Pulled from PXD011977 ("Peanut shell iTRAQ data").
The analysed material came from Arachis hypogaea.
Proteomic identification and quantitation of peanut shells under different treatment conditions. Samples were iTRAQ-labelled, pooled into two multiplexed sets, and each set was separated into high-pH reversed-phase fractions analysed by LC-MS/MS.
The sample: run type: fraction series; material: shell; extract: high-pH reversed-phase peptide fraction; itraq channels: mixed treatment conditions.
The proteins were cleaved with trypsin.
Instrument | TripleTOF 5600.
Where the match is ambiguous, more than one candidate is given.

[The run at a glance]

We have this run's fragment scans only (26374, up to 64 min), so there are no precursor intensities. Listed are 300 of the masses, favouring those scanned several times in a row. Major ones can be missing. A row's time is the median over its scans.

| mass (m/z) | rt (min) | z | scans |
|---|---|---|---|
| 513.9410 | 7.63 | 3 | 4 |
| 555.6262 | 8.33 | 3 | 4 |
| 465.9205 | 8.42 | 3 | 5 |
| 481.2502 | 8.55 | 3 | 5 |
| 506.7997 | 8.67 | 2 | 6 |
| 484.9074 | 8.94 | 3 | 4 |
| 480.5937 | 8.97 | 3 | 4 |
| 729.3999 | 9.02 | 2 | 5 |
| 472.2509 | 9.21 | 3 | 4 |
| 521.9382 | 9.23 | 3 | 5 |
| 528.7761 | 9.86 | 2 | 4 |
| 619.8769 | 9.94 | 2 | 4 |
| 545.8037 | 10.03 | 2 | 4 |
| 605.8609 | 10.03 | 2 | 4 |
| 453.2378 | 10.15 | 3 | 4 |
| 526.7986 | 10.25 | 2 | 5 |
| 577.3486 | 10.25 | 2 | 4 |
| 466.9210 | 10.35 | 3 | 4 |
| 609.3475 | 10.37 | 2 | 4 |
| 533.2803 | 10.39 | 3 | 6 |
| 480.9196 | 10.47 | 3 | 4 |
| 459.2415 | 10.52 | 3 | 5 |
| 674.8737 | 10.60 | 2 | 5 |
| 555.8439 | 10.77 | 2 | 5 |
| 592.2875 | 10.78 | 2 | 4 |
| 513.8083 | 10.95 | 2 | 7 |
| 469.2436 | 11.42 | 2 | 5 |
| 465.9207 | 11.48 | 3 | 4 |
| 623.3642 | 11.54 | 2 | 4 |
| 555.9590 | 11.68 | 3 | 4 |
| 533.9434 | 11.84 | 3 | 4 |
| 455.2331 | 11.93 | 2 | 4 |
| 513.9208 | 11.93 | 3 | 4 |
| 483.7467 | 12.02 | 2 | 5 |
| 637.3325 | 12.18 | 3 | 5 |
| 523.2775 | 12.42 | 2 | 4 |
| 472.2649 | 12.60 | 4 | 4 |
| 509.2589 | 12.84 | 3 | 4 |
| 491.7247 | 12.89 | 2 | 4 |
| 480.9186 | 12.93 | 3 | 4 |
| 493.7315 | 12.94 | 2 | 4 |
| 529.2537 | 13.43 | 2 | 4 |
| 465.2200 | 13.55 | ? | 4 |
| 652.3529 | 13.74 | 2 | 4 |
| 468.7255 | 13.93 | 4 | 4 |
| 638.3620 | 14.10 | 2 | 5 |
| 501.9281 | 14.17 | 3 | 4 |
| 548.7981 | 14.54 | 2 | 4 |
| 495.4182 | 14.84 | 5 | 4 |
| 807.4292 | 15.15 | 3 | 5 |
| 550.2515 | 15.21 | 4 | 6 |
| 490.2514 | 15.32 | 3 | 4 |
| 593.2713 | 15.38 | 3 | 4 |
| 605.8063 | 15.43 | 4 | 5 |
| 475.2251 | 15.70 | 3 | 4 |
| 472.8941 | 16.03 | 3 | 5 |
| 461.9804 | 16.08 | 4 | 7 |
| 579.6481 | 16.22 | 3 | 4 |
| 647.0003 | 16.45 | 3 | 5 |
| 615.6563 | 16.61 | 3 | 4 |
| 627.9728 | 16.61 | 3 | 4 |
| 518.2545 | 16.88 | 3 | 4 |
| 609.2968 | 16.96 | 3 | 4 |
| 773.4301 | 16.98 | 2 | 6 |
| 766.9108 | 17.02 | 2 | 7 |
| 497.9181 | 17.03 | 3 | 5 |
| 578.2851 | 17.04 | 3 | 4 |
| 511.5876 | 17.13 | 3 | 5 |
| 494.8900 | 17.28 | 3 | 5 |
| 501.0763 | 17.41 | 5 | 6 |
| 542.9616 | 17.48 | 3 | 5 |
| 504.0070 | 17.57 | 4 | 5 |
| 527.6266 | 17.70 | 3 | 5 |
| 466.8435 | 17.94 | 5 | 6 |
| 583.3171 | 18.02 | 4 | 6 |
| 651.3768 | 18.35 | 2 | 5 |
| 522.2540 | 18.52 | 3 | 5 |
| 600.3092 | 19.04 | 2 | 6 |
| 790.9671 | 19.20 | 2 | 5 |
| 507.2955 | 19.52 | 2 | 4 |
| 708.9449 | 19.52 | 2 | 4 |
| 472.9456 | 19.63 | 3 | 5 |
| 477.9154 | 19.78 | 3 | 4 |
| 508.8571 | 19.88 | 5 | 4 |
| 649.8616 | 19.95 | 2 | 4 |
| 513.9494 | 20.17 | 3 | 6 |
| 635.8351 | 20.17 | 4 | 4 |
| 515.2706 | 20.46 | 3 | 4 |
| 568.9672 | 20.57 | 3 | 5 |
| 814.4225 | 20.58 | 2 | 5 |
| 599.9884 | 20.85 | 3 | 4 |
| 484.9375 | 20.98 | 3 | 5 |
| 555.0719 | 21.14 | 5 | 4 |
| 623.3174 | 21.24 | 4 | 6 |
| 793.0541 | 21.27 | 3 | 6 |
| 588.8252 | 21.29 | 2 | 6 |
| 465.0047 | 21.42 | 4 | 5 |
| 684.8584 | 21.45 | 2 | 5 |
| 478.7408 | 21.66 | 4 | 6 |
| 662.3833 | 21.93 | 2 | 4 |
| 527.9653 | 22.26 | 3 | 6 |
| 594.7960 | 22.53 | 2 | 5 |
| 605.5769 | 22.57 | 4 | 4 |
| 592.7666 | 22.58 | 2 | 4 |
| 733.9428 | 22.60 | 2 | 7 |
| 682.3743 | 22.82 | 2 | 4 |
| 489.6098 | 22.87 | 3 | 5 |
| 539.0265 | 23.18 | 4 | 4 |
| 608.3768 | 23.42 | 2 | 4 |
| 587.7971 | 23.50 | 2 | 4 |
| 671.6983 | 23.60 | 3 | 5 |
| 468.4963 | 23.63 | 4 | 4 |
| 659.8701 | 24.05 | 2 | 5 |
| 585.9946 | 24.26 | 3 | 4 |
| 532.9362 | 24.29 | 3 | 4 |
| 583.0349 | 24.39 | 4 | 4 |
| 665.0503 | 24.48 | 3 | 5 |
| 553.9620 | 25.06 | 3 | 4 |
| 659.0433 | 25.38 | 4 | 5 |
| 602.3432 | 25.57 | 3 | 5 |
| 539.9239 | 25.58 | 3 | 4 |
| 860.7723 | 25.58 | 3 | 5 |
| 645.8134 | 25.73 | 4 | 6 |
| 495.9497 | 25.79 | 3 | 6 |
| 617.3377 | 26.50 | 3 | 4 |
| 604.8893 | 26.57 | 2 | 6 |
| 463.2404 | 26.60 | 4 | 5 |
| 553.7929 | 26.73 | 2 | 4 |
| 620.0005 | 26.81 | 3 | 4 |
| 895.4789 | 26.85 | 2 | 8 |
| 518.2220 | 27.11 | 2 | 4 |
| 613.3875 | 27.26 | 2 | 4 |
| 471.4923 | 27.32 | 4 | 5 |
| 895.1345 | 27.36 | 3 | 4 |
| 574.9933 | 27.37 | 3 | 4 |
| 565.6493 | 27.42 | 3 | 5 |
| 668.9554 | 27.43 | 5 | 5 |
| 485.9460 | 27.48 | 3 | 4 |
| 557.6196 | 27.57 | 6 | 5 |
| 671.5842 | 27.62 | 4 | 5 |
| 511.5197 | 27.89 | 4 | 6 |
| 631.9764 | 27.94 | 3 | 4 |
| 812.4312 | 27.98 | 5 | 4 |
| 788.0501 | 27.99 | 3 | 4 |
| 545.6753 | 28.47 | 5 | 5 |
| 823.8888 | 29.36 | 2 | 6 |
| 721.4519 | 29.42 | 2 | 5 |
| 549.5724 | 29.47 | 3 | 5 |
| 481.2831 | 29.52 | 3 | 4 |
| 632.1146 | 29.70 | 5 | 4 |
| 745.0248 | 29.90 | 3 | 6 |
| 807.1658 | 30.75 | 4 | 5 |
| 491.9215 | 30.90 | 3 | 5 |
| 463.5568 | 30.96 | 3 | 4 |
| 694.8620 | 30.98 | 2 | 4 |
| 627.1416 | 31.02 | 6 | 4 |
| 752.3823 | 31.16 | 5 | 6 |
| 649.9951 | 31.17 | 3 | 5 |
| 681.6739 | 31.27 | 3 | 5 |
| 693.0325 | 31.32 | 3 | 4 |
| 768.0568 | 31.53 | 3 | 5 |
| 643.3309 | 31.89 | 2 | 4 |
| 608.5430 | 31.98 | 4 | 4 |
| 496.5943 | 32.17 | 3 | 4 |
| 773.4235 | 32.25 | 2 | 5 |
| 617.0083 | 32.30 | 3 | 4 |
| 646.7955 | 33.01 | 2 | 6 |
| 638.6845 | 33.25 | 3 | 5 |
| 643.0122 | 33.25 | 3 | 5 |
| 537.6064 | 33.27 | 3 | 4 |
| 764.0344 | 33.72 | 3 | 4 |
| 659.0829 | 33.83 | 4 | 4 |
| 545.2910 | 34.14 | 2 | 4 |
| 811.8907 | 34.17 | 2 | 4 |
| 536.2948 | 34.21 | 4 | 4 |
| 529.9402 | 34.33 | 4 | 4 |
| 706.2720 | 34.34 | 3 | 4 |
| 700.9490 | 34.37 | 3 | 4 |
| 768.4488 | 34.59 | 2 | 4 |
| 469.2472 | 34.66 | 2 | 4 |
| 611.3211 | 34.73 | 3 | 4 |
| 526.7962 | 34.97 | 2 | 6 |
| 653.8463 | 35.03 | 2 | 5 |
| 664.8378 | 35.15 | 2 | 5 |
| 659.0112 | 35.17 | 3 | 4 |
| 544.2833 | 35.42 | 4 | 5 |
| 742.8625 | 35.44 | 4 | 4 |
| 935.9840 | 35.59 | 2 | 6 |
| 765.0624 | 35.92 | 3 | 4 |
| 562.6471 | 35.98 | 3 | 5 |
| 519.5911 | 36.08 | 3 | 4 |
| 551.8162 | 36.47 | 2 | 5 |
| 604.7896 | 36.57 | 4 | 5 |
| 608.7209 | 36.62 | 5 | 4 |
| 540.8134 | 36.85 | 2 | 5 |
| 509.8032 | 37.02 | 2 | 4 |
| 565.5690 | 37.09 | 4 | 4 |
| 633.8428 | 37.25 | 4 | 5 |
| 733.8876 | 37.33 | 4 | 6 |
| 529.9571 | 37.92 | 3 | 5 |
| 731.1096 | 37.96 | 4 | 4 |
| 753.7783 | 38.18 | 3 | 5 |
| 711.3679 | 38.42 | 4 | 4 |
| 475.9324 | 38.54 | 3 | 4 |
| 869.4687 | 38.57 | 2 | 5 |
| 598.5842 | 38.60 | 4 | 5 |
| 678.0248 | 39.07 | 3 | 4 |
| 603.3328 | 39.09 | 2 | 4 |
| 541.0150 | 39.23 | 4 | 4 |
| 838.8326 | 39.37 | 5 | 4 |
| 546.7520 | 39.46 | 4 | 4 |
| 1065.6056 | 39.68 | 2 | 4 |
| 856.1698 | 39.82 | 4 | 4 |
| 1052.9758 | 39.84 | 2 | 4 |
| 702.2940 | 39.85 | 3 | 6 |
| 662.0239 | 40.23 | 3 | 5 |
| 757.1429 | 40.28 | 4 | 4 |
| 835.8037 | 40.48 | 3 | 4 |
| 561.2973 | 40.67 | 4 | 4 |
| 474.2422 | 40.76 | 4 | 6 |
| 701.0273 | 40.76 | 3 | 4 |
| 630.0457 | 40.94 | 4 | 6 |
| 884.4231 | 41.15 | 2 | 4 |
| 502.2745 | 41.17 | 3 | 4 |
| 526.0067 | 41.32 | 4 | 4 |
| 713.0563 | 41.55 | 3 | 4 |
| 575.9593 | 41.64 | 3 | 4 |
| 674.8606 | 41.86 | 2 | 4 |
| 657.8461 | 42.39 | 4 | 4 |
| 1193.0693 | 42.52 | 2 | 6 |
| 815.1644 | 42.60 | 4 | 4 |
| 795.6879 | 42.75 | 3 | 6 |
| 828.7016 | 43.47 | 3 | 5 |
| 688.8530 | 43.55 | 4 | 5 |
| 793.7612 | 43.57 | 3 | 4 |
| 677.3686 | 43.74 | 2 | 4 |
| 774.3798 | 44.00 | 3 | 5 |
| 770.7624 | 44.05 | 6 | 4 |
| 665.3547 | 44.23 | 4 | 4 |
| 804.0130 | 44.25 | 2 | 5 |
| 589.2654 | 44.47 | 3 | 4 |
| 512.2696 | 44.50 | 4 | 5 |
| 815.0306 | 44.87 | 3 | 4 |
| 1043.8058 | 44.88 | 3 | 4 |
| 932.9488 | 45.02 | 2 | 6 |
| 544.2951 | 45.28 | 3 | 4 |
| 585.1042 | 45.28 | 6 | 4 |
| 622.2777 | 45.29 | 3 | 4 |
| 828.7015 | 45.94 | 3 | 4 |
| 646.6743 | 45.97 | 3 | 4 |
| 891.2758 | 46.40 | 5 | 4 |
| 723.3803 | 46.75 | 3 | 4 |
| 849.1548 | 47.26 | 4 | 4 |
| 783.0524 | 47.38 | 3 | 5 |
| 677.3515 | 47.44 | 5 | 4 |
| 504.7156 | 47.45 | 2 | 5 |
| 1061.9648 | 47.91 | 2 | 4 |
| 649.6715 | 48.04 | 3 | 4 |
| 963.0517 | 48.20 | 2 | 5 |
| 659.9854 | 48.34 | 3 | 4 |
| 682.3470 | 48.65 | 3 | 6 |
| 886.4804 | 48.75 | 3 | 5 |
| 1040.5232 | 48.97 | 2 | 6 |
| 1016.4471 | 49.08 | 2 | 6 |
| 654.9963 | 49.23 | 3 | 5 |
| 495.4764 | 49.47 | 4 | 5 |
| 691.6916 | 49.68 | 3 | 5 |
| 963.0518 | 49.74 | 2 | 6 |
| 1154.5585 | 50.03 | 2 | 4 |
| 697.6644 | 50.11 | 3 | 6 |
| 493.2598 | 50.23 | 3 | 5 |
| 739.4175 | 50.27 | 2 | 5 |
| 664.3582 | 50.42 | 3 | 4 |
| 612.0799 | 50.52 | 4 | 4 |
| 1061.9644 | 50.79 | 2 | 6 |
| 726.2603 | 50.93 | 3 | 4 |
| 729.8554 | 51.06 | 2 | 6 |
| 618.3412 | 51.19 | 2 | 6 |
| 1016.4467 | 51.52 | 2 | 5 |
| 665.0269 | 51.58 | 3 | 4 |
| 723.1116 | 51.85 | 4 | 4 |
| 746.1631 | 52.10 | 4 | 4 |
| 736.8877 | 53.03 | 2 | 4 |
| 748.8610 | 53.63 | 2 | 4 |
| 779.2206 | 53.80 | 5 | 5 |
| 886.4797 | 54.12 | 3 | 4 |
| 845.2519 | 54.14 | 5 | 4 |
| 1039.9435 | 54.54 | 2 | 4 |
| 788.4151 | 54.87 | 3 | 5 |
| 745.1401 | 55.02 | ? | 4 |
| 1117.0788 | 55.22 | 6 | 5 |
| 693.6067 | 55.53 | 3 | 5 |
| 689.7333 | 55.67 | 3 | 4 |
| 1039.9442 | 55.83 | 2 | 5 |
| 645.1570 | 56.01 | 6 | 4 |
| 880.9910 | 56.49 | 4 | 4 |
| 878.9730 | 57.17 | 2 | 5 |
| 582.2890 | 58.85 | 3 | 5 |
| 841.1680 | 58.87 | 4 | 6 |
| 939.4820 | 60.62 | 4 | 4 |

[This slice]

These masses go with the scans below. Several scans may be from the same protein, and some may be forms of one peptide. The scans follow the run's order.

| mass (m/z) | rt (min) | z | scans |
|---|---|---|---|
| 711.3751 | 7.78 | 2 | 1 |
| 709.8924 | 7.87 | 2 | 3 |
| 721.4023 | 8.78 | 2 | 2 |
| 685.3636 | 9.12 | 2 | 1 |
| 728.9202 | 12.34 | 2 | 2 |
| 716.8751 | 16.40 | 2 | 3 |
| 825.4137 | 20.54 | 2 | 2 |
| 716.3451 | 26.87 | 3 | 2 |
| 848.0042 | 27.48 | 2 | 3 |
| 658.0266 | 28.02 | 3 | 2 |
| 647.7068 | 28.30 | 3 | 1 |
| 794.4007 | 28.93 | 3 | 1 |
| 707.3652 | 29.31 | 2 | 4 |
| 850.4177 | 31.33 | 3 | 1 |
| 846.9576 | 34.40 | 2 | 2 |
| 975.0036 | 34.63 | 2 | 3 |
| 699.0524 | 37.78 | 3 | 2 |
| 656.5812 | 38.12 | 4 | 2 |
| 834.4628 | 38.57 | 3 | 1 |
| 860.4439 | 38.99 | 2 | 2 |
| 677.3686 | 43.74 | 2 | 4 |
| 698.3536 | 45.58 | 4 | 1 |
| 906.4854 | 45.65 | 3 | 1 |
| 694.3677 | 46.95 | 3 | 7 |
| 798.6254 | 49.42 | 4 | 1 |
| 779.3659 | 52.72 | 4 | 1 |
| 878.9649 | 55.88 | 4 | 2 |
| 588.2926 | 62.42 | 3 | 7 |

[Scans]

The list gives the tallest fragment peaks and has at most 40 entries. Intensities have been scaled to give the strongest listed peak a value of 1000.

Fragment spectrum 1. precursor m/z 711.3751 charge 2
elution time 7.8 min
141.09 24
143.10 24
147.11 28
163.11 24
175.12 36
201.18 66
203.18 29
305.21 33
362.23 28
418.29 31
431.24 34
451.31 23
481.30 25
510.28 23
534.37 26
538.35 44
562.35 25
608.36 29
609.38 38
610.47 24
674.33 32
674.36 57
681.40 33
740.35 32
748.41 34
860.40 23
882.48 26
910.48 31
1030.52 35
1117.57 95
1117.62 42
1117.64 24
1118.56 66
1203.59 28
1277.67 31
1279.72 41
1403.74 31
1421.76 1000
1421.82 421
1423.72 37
First choice: (itraq8)-SGLADAQAAASR - 0.90
Peaks accounted for: y1 175.12, y7 674.36, y11 1030.52, b3 562.35, b5 748.41, p 1421.76, whole tag 305.21

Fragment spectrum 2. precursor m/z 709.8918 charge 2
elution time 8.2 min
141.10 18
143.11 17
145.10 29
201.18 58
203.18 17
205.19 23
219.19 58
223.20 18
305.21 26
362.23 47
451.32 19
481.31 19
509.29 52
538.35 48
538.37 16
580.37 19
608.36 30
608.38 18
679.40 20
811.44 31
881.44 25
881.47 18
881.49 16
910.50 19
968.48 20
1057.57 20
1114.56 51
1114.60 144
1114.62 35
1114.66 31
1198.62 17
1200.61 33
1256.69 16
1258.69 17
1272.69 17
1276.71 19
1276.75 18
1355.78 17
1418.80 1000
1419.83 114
First choice: (itraq8)-GTTAFGEK(itraq8) - 0.35
Peaks accounted for: y1 451.32, y2 580.37, y7 1057.57, b1 362.23, whole tag 305.21

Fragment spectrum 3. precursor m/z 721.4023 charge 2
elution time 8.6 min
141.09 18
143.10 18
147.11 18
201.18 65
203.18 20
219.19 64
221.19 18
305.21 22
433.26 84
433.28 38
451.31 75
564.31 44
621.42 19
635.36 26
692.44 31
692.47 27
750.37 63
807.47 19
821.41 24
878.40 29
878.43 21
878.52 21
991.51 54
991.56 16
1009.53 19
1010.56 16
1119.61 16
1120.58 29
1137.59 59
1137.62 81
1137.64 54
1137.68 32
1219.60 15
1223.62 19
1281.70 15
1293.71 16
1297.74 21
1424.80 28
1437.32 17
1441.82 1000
First choice: (itraq8)-QMADAGIK(itraq8) - 0.99
Peaks accounted for: y1 451.31, y3 621.42, y4 692.47, y5 807.47, y6 878.52, b1 433.26, b2 564.31, b3 635.36, b4 750.37, b5 821.41, b6 878.43, b7 991.51, y7-H2O 991.56, p 1441.82, whole tag 305.21

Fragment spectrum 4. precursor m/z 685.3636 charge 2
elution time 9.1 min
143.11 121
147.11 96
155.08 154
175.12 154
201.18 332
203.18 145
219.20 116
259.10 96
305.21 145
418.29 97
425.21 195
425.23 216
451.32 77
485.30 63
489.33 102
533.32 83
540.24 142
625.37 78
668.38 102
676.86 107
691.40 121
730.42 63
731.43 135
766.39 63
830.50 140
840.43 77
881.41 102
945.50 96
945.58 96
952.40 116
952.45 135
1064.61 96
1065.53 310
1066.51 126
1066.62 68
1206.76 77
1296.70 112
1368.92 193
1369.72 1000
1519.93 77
First choice: (itraq8)-LANQVN(deam)SYR - 0.98
Peaks accounted for: y1 175.12, y3 425.21, y4 540.24, y7 881.41, y8 952.45, b1 418.29, b2 489.33, b4 731.43, b5 830.50, p-NH3^2 676.86, whole tag 305.21

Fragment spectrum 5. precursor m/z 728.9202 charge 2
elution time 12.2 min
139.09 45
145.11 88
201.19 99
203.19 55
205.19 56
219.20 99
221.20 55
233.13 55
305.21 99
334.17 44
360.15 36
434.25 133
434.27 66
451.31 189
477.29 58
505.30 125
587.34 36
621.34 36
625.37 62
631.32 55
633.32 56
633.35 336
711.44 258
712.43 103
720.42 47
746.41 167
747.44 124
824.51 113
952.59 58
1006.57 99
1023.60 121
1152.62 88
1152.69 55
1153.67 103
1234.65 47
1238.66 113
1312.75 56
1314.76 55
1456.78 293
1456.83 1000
First choice: (itraq8)-EAQIPYK(itraq8) - 0.95
Peaks accounted for: y1 451.31, y3 711.44, y4 824.51, y5 952.59, y6 1023.60, b2 505.30, b3 633.35, b6 1006.57, p-NH3^2 720.42, whole tag 305.21

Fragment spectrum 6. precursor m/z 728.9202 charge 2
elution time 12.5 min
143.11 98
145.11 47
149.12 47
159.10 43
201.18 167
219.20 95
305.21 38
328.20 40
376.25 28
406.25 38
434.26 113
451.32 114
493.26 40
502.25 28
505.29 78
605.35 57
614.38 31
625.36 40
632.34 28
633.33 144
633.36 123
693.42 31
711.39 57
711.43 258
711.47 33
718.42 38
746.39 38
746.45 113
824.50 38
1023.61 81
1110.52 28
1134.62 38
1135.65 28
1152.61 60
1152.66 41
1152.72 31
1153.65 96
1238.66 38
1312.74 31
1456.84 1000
The same precursor as scan 5 and at about the same time. Shared peaks include scan 5's b2, b3, y1, y3, y4 and y6.
First choice: (itraq8)-EAQIPYK(itraq8) - 0.99
Peaks accounted for: y1 451.32, y2 614.38, y3 711.43, y4 824.50, y6 1023.61, b1 434.26, b2 505.29, b3 633.36, a3 605.35, whole tag 305.21

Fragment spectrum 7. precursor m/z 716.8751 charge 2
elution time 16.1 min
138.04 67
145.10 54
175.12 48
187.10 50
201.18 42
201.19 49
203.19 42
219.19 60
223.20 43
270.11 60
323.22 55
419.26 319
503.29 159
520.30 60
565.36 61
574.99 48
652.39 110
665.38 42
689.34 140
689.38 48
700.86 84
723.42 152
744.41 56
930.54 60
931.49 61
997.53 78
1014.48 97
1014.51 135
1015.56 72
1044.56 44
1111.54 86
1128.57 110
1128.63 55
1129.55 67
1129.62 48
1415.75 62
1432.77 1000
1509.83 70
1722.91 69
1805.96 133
First choice: (itraq8)-NPLDADNLTR - 0.90
Peaks accounted for: y1 175.12, y4 503.29, y6 689.34, y9 1014.51, b1 419.26, b4 744.41, p 1432.77

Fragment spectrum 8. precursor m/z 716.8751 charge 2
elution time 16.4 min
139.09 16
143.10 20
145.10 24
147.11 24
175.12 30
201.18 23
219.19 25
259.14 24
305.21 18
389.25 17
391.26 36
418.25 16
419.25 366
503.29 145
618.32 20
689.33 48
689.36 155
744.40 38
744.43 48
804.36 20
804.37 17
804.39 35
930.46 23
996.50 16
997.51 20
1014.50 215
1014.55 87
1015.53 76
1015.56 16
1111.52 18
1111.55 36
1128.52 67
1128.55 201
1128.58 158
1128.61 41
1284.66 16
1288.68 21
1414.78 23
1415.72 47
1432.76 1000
Same precursor as scan 7 and at about the same time. The peaks in common include scan 7's b1, y1 and y4.
First choice: (itraq8)-NPLDADNLTR - 0.99
Peaks accounted for: y1 175.12, y3 389.25, y4 503.29, y5 618.32, y6 689.36, y7 804.39, y9 1014.55, b1 419.25, b4 744.43, y2-NH3 259.14, y9-H2O 996.50, y9-NH3 997.51, a1 391.26, whole tag 305.21

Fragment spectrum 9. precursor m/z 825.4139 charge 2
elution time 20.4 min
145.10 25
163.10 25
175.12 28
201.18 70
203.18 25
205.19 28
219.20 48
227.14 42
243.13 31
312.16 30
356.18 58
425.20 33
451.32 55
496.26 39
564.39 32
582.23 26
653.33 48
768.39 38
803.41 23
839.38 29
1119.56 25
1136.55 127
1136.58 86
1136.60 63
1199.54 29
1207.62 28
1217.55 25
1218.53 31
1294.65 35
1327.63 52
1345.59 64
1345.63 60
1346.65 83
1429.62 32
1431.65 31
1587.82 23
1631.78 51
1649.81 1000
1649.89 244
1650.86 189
First choice: (ac)-ALESAPSLADHNNIR - 0.99
Peaks accounted for: y1 175.12, y5 653.33, y6 768.39, y10 1136.58, y11 1207.62, y12 1294.65, b2 227.14, b3 356.18, y10-NH3 1119.56, b4-H2O 425.20, b13-NH3 1345.59

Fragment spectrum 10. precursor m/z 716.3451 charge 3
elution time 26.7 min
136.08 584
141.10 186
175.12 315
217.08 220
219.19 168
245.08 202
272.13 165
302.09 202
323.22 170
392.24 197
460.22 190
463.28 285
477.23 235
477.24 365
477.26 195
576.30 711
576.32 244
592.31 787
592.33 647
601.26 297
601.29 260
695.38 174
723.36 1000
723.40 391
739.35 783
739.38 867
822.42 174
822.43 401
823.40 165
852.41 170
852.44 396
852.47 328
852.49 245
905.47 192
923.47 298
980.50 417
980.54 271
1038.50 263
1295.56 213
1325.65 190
First choice: (itraq8)-SAEMVTDEGAIYVTSNR - 0.99
Peaks accounted for: y1 175.12, y4 477.24, y5 576.30, y6 739.38, y7 852.47, y12 1325.65, b2 463.28, b3 592.33, b4 723.36, b5 822.43, b6 923.47, b7 1038.50, y2-NH3 272.13, y4-NH3 460.22, b6-H2O 905.47, internal TD 217.08, imm(Y) 136.08

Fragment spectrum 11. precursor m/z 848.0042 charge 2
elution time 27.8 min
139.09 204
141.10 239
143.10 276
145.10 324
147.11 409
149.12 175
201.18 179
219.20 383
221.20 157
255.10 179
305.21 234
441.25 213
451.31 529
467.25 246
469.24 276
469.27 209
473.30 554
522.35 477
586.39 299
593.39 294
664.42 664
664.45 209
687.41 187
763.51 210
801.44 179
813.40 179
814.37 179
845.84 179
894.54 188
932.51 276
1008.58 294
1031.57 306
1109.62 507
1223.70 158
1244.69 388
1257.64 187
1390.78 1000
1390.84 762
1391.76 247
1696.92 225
First choice: (itraq8)-PALTNMVAAAK(itraq8) - 0.99
Peaks accounted for: y2 522.35, y3 593.39, y4 664.42, y5 763.51, y6 894.54, y7 1008.58, y8 1109.62, b2 473.30, b3 586.39, b6 932.51, b7 1031.57, b10 1244.69, whole tag 305.21

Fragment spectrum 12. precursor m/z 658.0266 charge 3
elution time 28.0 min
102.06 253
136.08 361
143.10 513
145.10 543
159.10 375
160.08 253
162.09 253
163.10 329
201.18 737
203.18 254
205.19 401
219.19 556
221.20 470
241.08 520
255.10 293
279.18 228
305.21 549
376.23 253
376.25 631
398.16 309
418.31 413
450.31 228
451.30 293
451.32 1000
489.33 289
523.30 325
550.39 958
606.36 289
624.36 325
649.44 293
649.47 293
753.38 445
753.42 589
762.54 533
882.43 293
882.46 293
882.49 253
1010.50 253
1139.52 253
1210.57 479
First choice: (itraq8)-AFTEEQEALVVK(itraq8) - 0.99
Peaks accounted for: y1 451.32, y2 550.39, y3 649.47, y4 762.54, b1 376.25, b3 624.36, b4 753.42, b5 882.46, b6 1010.50, b8 1210.57, b3-H2O 606.36, imm(E) 102.06

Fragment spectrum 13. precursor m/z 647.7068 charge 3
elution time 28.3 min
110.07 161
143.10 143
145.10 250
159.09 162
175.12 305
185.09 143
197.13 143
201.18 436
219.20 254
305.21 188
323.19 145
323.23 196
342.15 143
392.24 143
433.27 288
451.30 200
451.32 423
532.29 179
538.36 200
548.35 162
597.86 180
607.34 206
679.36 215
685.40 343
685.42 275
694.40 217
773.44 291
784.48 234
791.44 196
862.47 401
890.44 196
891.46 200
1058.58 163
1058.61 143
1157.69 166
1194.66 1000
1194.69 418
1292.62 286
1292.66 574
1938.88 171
First choice: (itraq8)-QIASSAPVVVFSK(itraq8) - 0.99
Peaks accounted for: y1 451.32, y2 538.36, y3 685.42, y4 784.48, b1 433.27, b5 791.44, b8 1058.61, b9 1157.69, b5-H2O 773.44

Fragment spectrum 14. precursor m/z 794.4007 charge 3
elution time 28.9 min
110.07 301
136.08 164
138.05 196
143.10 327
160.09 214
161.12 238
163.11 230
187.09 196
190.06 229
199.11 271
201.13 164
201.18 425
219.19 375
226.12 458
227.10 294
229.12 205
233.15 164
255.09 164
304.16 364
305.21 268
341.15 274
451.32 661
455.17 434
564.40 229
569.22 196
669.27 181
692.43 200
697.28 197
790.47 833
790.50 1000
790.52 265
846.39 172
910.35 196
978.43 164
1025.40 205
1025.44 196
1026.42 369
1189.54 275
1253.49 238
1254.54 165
First choice: (ac)-M(ox)QHNQNVDIDPQLPEIK(itraq8) - 0.99
Peaks accounted for: y1 451.32, y2 564.40, y4 790.50, b1 190.06, b3 455.17, b4 569.22, b5 697.28, b8 1025.40, b7-CH4SO 846.39, imm(H) 110.07

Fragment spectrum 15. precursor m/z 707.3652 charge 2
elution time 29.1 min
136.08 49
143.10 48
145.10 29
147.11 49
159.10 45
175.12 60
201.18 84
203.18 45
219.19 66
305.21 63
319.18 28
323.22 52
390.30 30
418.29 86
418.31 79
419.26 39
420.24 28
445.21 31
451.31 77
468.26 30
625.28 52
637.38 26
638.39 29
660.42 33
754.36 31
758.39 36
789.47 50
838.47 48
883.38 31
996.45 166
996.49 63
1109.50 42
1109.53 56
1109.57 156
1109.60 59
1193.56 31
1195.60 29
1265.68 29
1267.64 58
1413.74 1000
First choice: (itraq8)-ILEEYTGER - 0.99
Peaks accounted for: y1 175.12, y5 625.28, y7 883.38, y8 996.45, b3 660.42, b4 789.47, y4-NH3 445.21, a1 390.30, p 1413.74, imm(Y) 136.08, whole tag 305.21

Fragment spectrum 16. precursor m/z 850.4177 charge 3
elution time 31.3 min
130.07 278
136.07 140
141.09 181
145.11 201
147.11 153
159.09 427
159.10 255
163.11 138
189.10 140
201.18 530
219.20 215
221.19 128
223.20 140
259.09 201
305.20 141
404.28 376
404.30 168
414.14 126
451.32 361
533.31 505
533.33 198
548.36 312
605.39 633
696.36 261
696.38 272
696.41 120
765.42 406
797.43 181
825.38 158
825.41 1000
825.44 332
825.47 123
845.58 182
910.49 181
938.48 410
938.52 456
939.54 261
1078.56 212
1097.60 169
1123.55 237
First choice: (itraq8)-VEYELWTNSNDEC(cam)GPK(itraq8) - 0.99
Peaks accounted for: y1 451.32, y2 548.36, y3 605.39, y4 765.42, y7 1123.55, b1 404.28, b2 533.33, b3 696.38, b4 825.44, b5 938.52, imm(Y) 136.07, imm(W) 159.09

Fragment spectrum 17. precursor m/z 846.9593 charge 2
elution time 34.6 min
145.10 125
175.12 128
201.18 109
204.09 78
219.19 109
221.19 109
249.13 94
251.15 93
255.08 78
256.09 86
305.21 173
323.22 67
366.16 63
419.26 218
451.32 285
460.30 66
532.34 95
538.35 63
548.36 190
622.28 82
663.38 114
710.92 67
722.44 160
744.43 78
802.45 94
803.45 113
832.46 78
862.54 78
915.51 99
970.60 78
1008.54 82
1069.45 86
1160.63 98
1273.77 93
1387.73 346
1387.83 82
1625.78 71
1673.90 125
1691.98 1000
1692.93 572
First choice: (itraq8)-NLMNIGGVEAITR with an M+1 precursor - 0.90 or (itraq8)-NLMN(deam)IGGVEAITR - 0.05
Either deamidation, or the instrument picked a heavier isotope.
Peaks accounted for, taking the likeliest candidate: y1 175.12, y4 460.30, y8 802.45, y9 915.51, y11 1160.63, b1 419.26, b2 532.34, b3 663.38, whole tag 305.21, y8 M+1 803.45

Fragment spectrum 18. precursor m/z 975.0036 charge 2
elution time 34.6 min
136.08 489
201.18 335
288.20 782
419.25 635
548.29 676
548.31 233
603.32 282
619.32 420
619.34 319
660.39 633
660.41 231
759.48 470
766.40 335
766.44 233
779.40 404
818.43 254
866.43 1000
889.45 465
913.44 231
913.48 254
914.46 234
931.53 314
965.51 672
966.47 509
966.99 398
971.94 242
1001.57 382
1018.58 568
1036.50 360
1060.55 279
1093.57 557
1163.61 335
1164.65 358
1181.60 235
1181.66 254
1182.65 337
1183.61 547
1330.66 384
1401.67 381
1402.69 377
First choice: (itraq8)-NEAFFFANTAAQASR - 0.90
Peaks accounted for: y6 603.32, y9 889.45, y10 1036.50, y11 1183.61, y12 1330.66, y13 1401.67, b2 548.29, b3 619.34, b4 766.40, b5 913.48, b6 1060.55, p-NH3^2 966.47
Probably mixed in: (itraq8)-NLQVTASYPDGQSYQVSYNVDLR (3+, m/z 974.50): y2 288.20, y6 779.40, y8 965.51, b7 1018.58, y9 1093.57

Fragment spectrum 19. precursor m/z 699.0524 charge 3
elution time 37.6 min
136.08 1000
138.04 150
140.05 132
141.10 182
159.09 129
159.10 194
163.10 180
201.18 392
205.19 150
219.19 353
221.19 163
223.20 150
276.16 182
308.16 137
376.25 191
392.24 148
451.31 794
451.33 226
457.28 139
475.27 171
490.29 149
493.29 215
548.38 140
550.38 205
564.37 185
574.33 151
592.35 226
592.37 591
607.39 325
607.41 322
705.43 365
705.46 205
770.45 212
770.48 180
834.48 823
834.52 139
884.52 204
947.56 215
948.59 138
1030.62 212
First choice: (itraq8)-STVLELTYNYGVK(itraq8) - 0.99
Peaks accounted for: y1 451.31, y2 550.38, y3 607.41, y4 770.48, y5 884.52, b1 392.24, b2 493.29, b3 592.37, b5 834.48, b6 947.56, b7-H2O 1030.62, a3 564.37, imm(Y) 136.08

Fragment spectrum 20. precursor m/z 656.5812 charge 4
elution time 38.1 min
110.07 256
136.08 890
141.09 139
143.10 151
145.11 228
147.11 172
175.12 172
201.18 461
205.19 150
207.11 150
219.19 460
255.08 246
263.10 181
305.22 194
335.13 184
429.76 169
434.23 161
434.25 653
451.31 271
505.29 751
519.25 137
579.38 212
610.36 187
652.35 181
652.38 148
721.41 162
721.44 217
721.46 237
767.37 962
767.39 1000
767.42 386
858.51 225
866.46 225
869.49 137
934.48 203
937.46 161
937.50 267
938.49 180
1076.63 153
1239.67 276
First choice: (itraq8)-EAFDVAYGNIYAFHAAQK(itraq8) - 0.99
Peaks accounted for: y1 451.31, y2 579.38, y4 721.44, y5 858.51, y5^2 429.76, y7 1076.63, y8 1239.67, b1 434.25, b2 505.29, b3 652.35, b4 767.39, b5 866.46, b6 937.50, internal FD 263.10, internal YGN 335.13, imm(H) 110.07, imm(Y) 136.08

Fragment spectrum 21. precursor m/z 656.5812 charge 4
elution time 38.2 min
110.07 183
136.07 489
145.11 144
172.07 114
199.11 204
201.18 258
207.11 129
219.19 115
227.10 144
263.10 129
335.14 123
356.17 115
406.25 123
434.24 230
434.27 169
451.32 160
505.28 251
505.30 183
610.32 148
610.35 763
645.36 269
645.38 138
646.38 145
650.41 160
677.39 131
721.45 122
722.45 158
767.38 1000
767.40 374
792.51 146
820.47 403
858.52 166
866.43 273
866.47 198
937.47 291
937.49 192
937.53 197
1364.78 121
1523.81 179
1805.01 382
Same precursor as scan 20 and at about the same time. The peaks in common include that scan's b4, b5, b6, y1, y4 and y5.
First choice: (itraq8)-EAFDVAYGNIYAFHAAQK(itraq8) - 0.90
Peaks accounted for: y1 451.32, y3 650.41, y4 721.45, y5 858.52, y11 1523.81, b4 767.38, b5 866.47, b6 937.49, internal AFH 356.17, imm(H) 110.07, imm(Y) 136.07

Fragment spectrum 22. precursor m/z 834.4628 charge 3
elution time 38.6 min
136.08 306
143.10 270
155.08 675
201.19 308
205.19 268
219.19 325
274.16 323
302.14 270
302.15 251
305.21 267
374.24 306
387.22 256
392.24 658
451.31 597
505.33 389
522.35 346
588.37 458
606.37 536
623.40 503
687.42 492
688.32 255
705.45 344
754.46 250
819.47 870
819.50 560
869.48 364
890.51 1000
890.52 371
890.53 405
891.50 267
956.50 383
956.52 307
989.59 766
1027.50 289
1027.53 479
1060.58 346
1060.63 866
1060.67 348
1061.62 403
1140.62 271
First choice: (itraq8)-SITVNAVAPGFIASDMTAK(itraq8) - 0.50 or (itraq8)-SLTVNAVAPGFIASDMTAK(itraq8) - 0.50
The I/L forms fit the peaks equally well.
Peaks accounted for, taking the likeliest candidate: y1 451.31, y2 522.35, y3 623.40, y5 869.48, y6 956.50, y7 1027.53, y8 1140.62, b1 392.24, b2 505.33, b3 606.37, b4 705.45, b5 819.47, b6 890.52, b7 989.59, b8 1060.63, b3-H2O 588.37, b4-H2O 687.42, internal PG 155.08, whole tag 305.21

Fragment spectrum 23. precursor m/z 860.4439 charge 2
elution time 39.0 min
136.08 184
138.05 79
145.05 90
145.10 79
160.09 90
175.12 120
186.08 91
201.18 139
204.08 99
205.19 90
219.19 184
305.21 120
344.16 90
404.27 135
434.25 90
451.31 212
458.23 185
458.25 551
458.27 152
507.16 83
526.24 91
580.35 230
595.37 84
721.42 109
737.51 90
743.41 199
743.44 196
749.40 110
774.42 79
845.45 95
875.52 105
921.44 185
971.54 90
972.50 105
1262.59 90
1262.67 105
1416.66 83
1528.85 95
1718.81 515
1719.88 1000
First choice: (itraq8)-ELSDGDIIDPWR - 0.90
Peaks accounted for: y1 175.12, y3 458.25, b1 434.25, b4 749.40, b6 921.44, y2-NH3 344.16, p 1719.88, whole tag 305.21

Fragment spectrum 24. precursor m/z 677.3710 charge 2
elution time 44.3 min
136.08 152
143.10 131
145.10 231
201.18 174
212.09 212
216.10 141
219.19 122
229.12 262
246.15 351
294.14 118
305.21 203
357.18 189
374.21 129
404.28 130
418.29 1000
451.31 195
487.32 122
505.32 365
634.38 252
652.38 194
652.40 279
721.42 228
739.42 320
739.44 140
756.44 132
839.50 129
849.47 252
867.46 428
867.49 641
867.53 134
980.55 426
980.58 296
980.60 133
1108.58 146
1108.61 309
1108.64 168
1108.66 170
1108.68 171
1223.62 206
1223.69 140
First choice: (itraq8)-ISFSQLQNI - 0.99
Peaks accounted for: y2 246.15, y3 374.21, b1 418.29, b2 505.32, b3 652.40, b4 739.42, b5 867.49, b6 980.58, b7 1108.64, y2-NH3 229.12, y3-NH3 357.18, b2-H2O 487.32, b3-H2O 634.38, b4-H2O 721.42, b5-H2O 849.47, a5 839.50, internal SQ 216.10

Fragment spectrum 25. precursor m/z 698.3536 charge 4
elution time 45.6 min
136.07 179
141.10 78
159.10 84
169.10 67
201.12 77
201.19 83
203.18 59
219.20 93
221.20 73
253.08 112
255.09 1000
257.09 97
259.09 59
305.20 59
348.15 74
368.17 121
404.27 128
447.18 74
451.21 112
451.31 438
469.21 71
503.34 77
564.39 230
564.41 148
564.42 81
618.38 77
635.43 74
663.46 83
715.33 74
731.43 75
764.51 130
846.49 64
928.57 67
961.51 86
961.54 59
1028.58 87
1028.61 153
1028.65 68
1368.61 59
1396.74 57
First choice: (itraq8)-VVN(deam)IDDYEDVPAYDELALK(itraq8) - 0.85
Peaks accounted for: y1 451.31, y2 564.41, b2 503.34, b3 618.38, b5 846.49, b6 961.51, imm(Y) 136.07

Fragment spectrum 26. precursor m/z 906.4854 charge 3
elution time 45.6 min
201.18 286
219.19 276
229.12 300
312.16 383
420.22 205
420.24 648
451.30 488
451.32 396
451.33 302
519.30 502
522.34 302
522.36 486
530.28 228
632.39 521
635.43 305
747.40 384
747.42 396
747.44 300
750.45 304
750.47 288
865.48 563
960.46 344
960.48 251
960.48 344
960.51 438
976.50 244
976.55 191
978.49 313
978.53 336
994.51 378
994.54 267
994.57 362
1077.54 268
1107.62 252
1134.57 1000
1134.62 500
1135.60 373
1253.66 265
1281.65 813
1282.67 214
First choice: (itraq8)-DVLDGSSVGFVETLEN(deam)DLAK(itraq8) - 0.90
Peaks accounted for: y1 451.32, y2 522.36, y3 635.43, y4 750.47, y5 865.48, y6 994.54, y7 1107.62, b1 420.24, b2 519.30, b3 632.39, b4 747.42, b7 978.49, b9 1134.57, b10 1281.65, b7-H2O 960.48, a10 1253.66

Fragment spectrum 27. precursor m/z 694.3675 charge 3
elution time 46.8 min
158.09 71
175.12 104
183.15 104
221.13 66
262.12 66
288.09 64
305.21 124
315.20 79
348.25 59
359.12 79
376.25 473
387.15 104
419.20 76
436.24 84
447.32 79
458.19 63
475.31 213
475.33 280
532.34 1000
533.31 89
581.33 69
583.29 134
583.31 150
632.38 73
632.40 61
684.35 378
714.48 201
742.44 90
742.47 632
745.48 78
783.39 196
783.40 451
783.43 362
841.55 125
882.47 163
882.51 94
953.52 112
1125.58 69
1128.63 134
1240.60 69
First choice: (itraq8)-AVGPIVDGDAVVTFNFR - 0.99
Peaks accounted for: y1 175.12, y3 436.24, y4 583.29, y5 684.35, y6 783.40, y7 882.47, y8 953.52, y10 1125.58, y11 1240.60, b1 376.25, b3 532.34, b5 742.47, b6 841.55, b9 1128.63, y1-NH3 158.09, y3-NH3 419.20, a1 348.25, a2 447.32, internal FN 262.12, internal DGDA 359.12, internal VDGD 387.15, whole tag 305.21

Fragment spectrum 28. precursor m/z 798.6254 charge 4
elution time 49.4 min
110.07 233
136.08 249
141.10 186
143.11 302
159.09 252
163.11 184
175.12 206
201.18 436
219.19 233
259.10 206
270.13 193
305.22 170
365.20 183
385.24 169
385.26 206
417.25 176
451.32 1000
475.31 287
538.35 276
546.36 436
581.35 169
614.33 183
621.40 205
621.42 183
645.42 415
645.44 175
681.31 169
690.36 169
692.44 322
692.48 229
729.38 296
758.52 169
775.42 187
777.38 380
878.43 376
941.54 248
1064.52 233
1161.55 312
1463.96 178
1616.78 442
First choice: (itraq8)-WTHLVNEDTTDWNNPWTYNDPLR - 0.90
Peaks accounted for: y1 175.12, y5 614.33, y6 777.38, y7 878.43, y8 1064.52, y9 1161.55, b3 729.38, b3^2 365.20, b5 941.54, b11 1616.78, imm(H) 110.07, imm(Y) 136.08, imm(W) 159.09

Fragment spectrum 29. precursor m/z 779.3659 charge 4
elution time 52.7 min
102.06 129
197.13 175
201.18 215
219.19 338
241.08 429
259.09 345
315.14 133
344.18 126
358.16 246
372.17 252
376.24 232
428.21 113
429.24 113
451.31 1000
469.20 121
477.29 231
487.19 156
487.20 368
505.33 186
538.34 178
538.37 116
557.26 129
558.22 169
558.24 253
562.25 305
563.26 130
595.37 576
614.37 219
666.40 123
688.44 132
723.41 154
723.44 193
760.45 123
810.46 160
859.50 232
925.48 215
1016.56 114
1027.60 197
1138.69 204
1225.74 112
First choice: (ac)-SELDAQIPTTFDPFAEANAEDSGAGSK(itraq8) - 0.90
Peaks accounted for: y1 451.31, y2 538.34, y3 595.37, y4 666.40, y5 723.44, y6 810.46, y7 925.48, b2 259.09, b3 372.17, b4 487.20, b5 558.24, b2-H2O 241.08, b4-H2O 469.20, a1 102.06, a3 344.18, internal PTTFD 562.25

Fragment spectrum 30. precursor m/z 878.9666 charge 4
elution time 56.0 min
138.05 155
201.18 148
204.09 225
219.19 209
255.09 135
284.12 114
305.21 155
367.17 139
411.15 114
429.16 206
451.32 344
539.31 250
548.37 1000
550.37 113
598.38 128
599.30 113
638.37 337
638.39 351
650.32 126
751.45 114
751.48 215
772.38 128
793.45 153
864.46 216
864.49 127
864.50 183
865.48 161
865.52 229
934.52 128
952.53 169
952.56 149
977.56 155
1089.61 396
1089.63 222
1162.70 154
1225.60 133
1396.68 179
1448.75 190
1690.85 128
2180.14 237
First choice: (itraq8)-M(ox)ILDAIEQVGGIYVVTADHGNAEDMVK(itraq8) - 0.60
Peaks accounted for: y1 451.32, y13 1690.85, y18 2180.14, b4 793.45, b5 864.49, b6 977.56

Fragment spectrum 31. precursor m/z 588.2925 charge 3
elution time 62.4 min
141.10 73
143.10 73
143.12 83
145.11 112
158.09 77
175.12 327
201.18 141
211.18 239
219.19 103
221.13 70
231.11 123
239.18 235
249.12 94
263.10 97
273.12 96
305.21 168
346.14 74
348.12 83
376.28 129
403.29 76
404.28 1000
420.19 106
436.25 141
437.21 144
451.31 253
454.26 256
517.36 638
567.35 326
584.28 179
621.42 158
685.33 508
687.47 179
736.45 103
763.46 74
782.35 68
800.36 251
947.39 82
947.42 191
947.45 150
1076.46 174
First choice: (itraq8)-LGLVQWGEDNGDR - 0.25 or (itraq8)-MATNEVQFFDTR - 0.05
Another sequence also explains some of the peaks.
Peaks accounted for, taking the likeliest candidate: y1 175.12, y4^2 231.11, y9 1076.46, b4 687.47, y1-NH3 158.09, y2-NH3 273.12, whole tag 305.21

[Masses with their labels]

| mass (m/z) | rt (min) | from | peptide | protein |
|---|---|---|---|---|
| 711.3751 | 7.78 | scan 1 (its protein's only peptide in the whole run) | (itraq8)-SGLADAQAAASR | STI1 domain-containing protein (A0A444Z8W1) (rests on one peptide) |
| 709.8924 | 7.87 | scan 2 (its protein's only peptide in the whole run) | (itraq8)-GTTAFGEK(itraq8) (only a guess) | Nucleolar protein 56 (A0A444Z111), if the peptide is right (rests on one peptide) |
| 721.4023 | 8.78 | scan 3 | (itraq8)-QMADAGIK(itraq8) | 5-methyltetrahydropteroyltriglutamate--homocysteine S-methyltransferase (A0A444YR86) |
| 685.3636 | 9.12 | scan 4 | (itraq8)-LANQVN(deam)SYR | a variant or close relative of 5-oxoprolinase (A0A444WYV4) |
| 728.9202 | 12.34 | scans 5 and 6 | (itraq8)-EAQIPYK(itraq8) | UspA domain-containing protein (A0A444Y4T5) |
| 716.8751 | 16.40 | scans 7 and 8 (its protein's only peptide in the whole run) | (itraq8)-NPLDADNLTR | Mitochondrial import receptor subunit TOM20 (A0A444X9R9) (rests on one peptide) |
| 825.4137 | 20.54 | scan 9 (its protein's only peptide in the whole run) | (ac)-ALESAPSLADHNNIR | Mitogen-activated protein kinase (A0A444ZMP3) (rests on one peptide) |
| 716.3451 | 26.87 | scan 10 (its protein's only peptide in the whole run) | (itraq8)-SAEMVTDEGAIYVTSNR | Photosynthesis system II assembly factor Ycf48/Hcf136-like domain-containing protein (A0A445A7Z3) (rests on one peptide) |
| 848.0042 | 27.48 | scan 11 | (itraq8)-PALTNMVAAAK(itraq8) | 5-methyltetrahydropteroyltriglutamate--homocysteine S-methyltransferase (A0A444YR86) |
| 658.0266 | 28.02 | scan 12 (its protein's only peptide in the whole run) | (itraq8)-AFTEEQEALVVK(itraq8) | GLB1 (rests on one peptide) |
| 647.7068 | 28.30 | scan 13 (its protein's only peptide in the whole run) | (itraq8)-QIASSAPVVVFSK(itraq8) | Glutaredoxin (A0A445C265) (rests on one peptide) |
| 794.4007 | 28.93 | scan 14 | (ac)-M(ox)QHNQNVDIDPQLPEIK(itraq8) | UspA domain-containing protein (A0A444Y4T5) |
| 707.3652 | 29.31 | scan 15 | (itraq8)-ILEEYTGER | 5-oxoprolinase (A0A444WYV4) |
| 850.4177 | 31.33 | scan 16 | (itraq8)-VEYELWTNSNDEC(cam)GPK(itraq8) | EGF-like calcium-binding domain-containing protein (A0A444ZKV4) |
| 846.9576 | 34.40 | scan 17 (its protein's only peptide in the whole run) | (itraq8)-NLMNIGGVEAITR with an M+1 precursor | Calcium-transporting ATPase (A0A444YHK9) (rests on one peptide) |
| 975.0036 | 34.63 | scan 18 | (itraq8)-NEAFFFANTAAQASR | 5-methyltetrahydropteroyltriglutamate--homocysteine S-methyltransferase (A0A444YR86) |
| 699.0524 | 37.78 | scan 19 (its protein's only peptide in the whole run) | (itraq8)-STVLELTYNYGVK(itraq8) | lactoylglutathione lyase (A0A445DY22) (rests on one peptide) |
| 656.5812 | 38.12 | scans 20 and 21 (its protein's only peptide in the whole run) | (itraq8)-EAFDVAYGNIYAFHAAQK(itraq8) | Histidinol dehydrogenase, chloroplastic (A0A444WPM8) (rests on one peptide) |
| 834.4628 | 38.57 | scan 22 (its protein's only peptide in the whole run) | (itraq8)-SITVNAVAPGFIASDMTAK(itraq8) (I or L uncertain) | 3-oxoacyl-[acyl-carrier-protein] reductase (A0A445B9N4) (rests on one peptide) |
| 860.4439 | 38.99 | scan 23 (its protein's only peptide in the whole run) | (itraq8)-ELSDGDIIDPWR | GB1/RHD3-type G domain-containing protein (A0A445BP95) (rests on one peptide) |
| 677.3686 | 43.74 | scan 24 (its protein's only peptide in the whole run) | (itraq8)-ISFSQLQNI | RRM domain-containing protein (A0A445CYI9) (rests on one peptide) |
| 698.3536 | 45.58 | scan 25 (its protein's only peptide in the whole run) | (itraq8)-VVN(deam)IDDYEDVPAYDELALK(itraq8) | Cysteine proteinase (A0A445CXS3) (rests on one peptide) |
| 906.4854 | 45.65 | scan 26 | (itraq8)-DVLDGSSVGFVETLEN(deam)DLAK(itraq8) | 2,3-bisphosphoglycerate-independent phosphoglycerate mutase (A0A445DE35) |
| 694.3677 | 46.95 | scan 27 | (itraq8)-AVGPIVDGDAVVTFNFR | 2,3-bisphosphoglycerate-independent phosphoglycerate mutase (A0A445DE35) |
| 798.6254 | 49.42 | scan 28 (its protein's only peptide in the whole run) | (itraq8)-WTHLVNEDTTDWNNPWTYNDPLR | Micro-fibrillar-associated protein 1 C-terminal domain-containing protein (A0A445AAR6) (rests on one peptide) |
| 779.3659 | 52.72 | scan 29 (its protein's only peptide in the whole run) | (ac)-SELDAQIPTTFDPFAEANAEDSGAGSK(itraq8) | SUI1 domain-containing protein (A0A445BXW3) (rests on one peptide) |
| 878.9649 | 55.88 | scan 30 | (itraq8)-M(ox)ILDAIEQVGGIYVVTADHGNAEDMVK(itraq8) (uncertain) | 2,3-bisphosphoglycerate-independent phosphoglycerate mutase (A0A445DE35), if the peptide is right |
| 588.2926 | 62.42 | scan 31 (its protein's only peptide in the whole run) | (itraq8)-LGLVQWGEDNGDR (only a guess) | ENTH domain-containing protein (A0A445DA83), if the peptide is right (rests on one peptide) |

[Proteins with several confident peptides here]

- Scans 3, 11 and 18: 3 peptides of 5-methyltetrahydropteroyltriglutamate--homocysteine S-methyltransferase (Ahy_B06g084100, A0A444YR86). These scans cover residues 85-92, 411-425 and 783-793 of its 801 residues.
- Scans 4 and 15: 2 peptides of 5-oxoprolinase (Ahy_B10g101217, A0A444WYV4) or of its close relatives.
- Scans 5, 6 and 14: 2 peptides of UspA domain-containing protein (Ahy_B08g092864, A0A444Y4T5). These scans cover residues 1-17 and 137-143 of its 249 residues.
- Scans 26 and 27: 2 peptides of 2,3-bisphosphoglycerate-independent phosphoglycerate mutase (Ahy_A04g018609, A0A445DE35). These scans cover residues 172-191 and 271-287 of its 560 residues. Scan 30 may belong here too.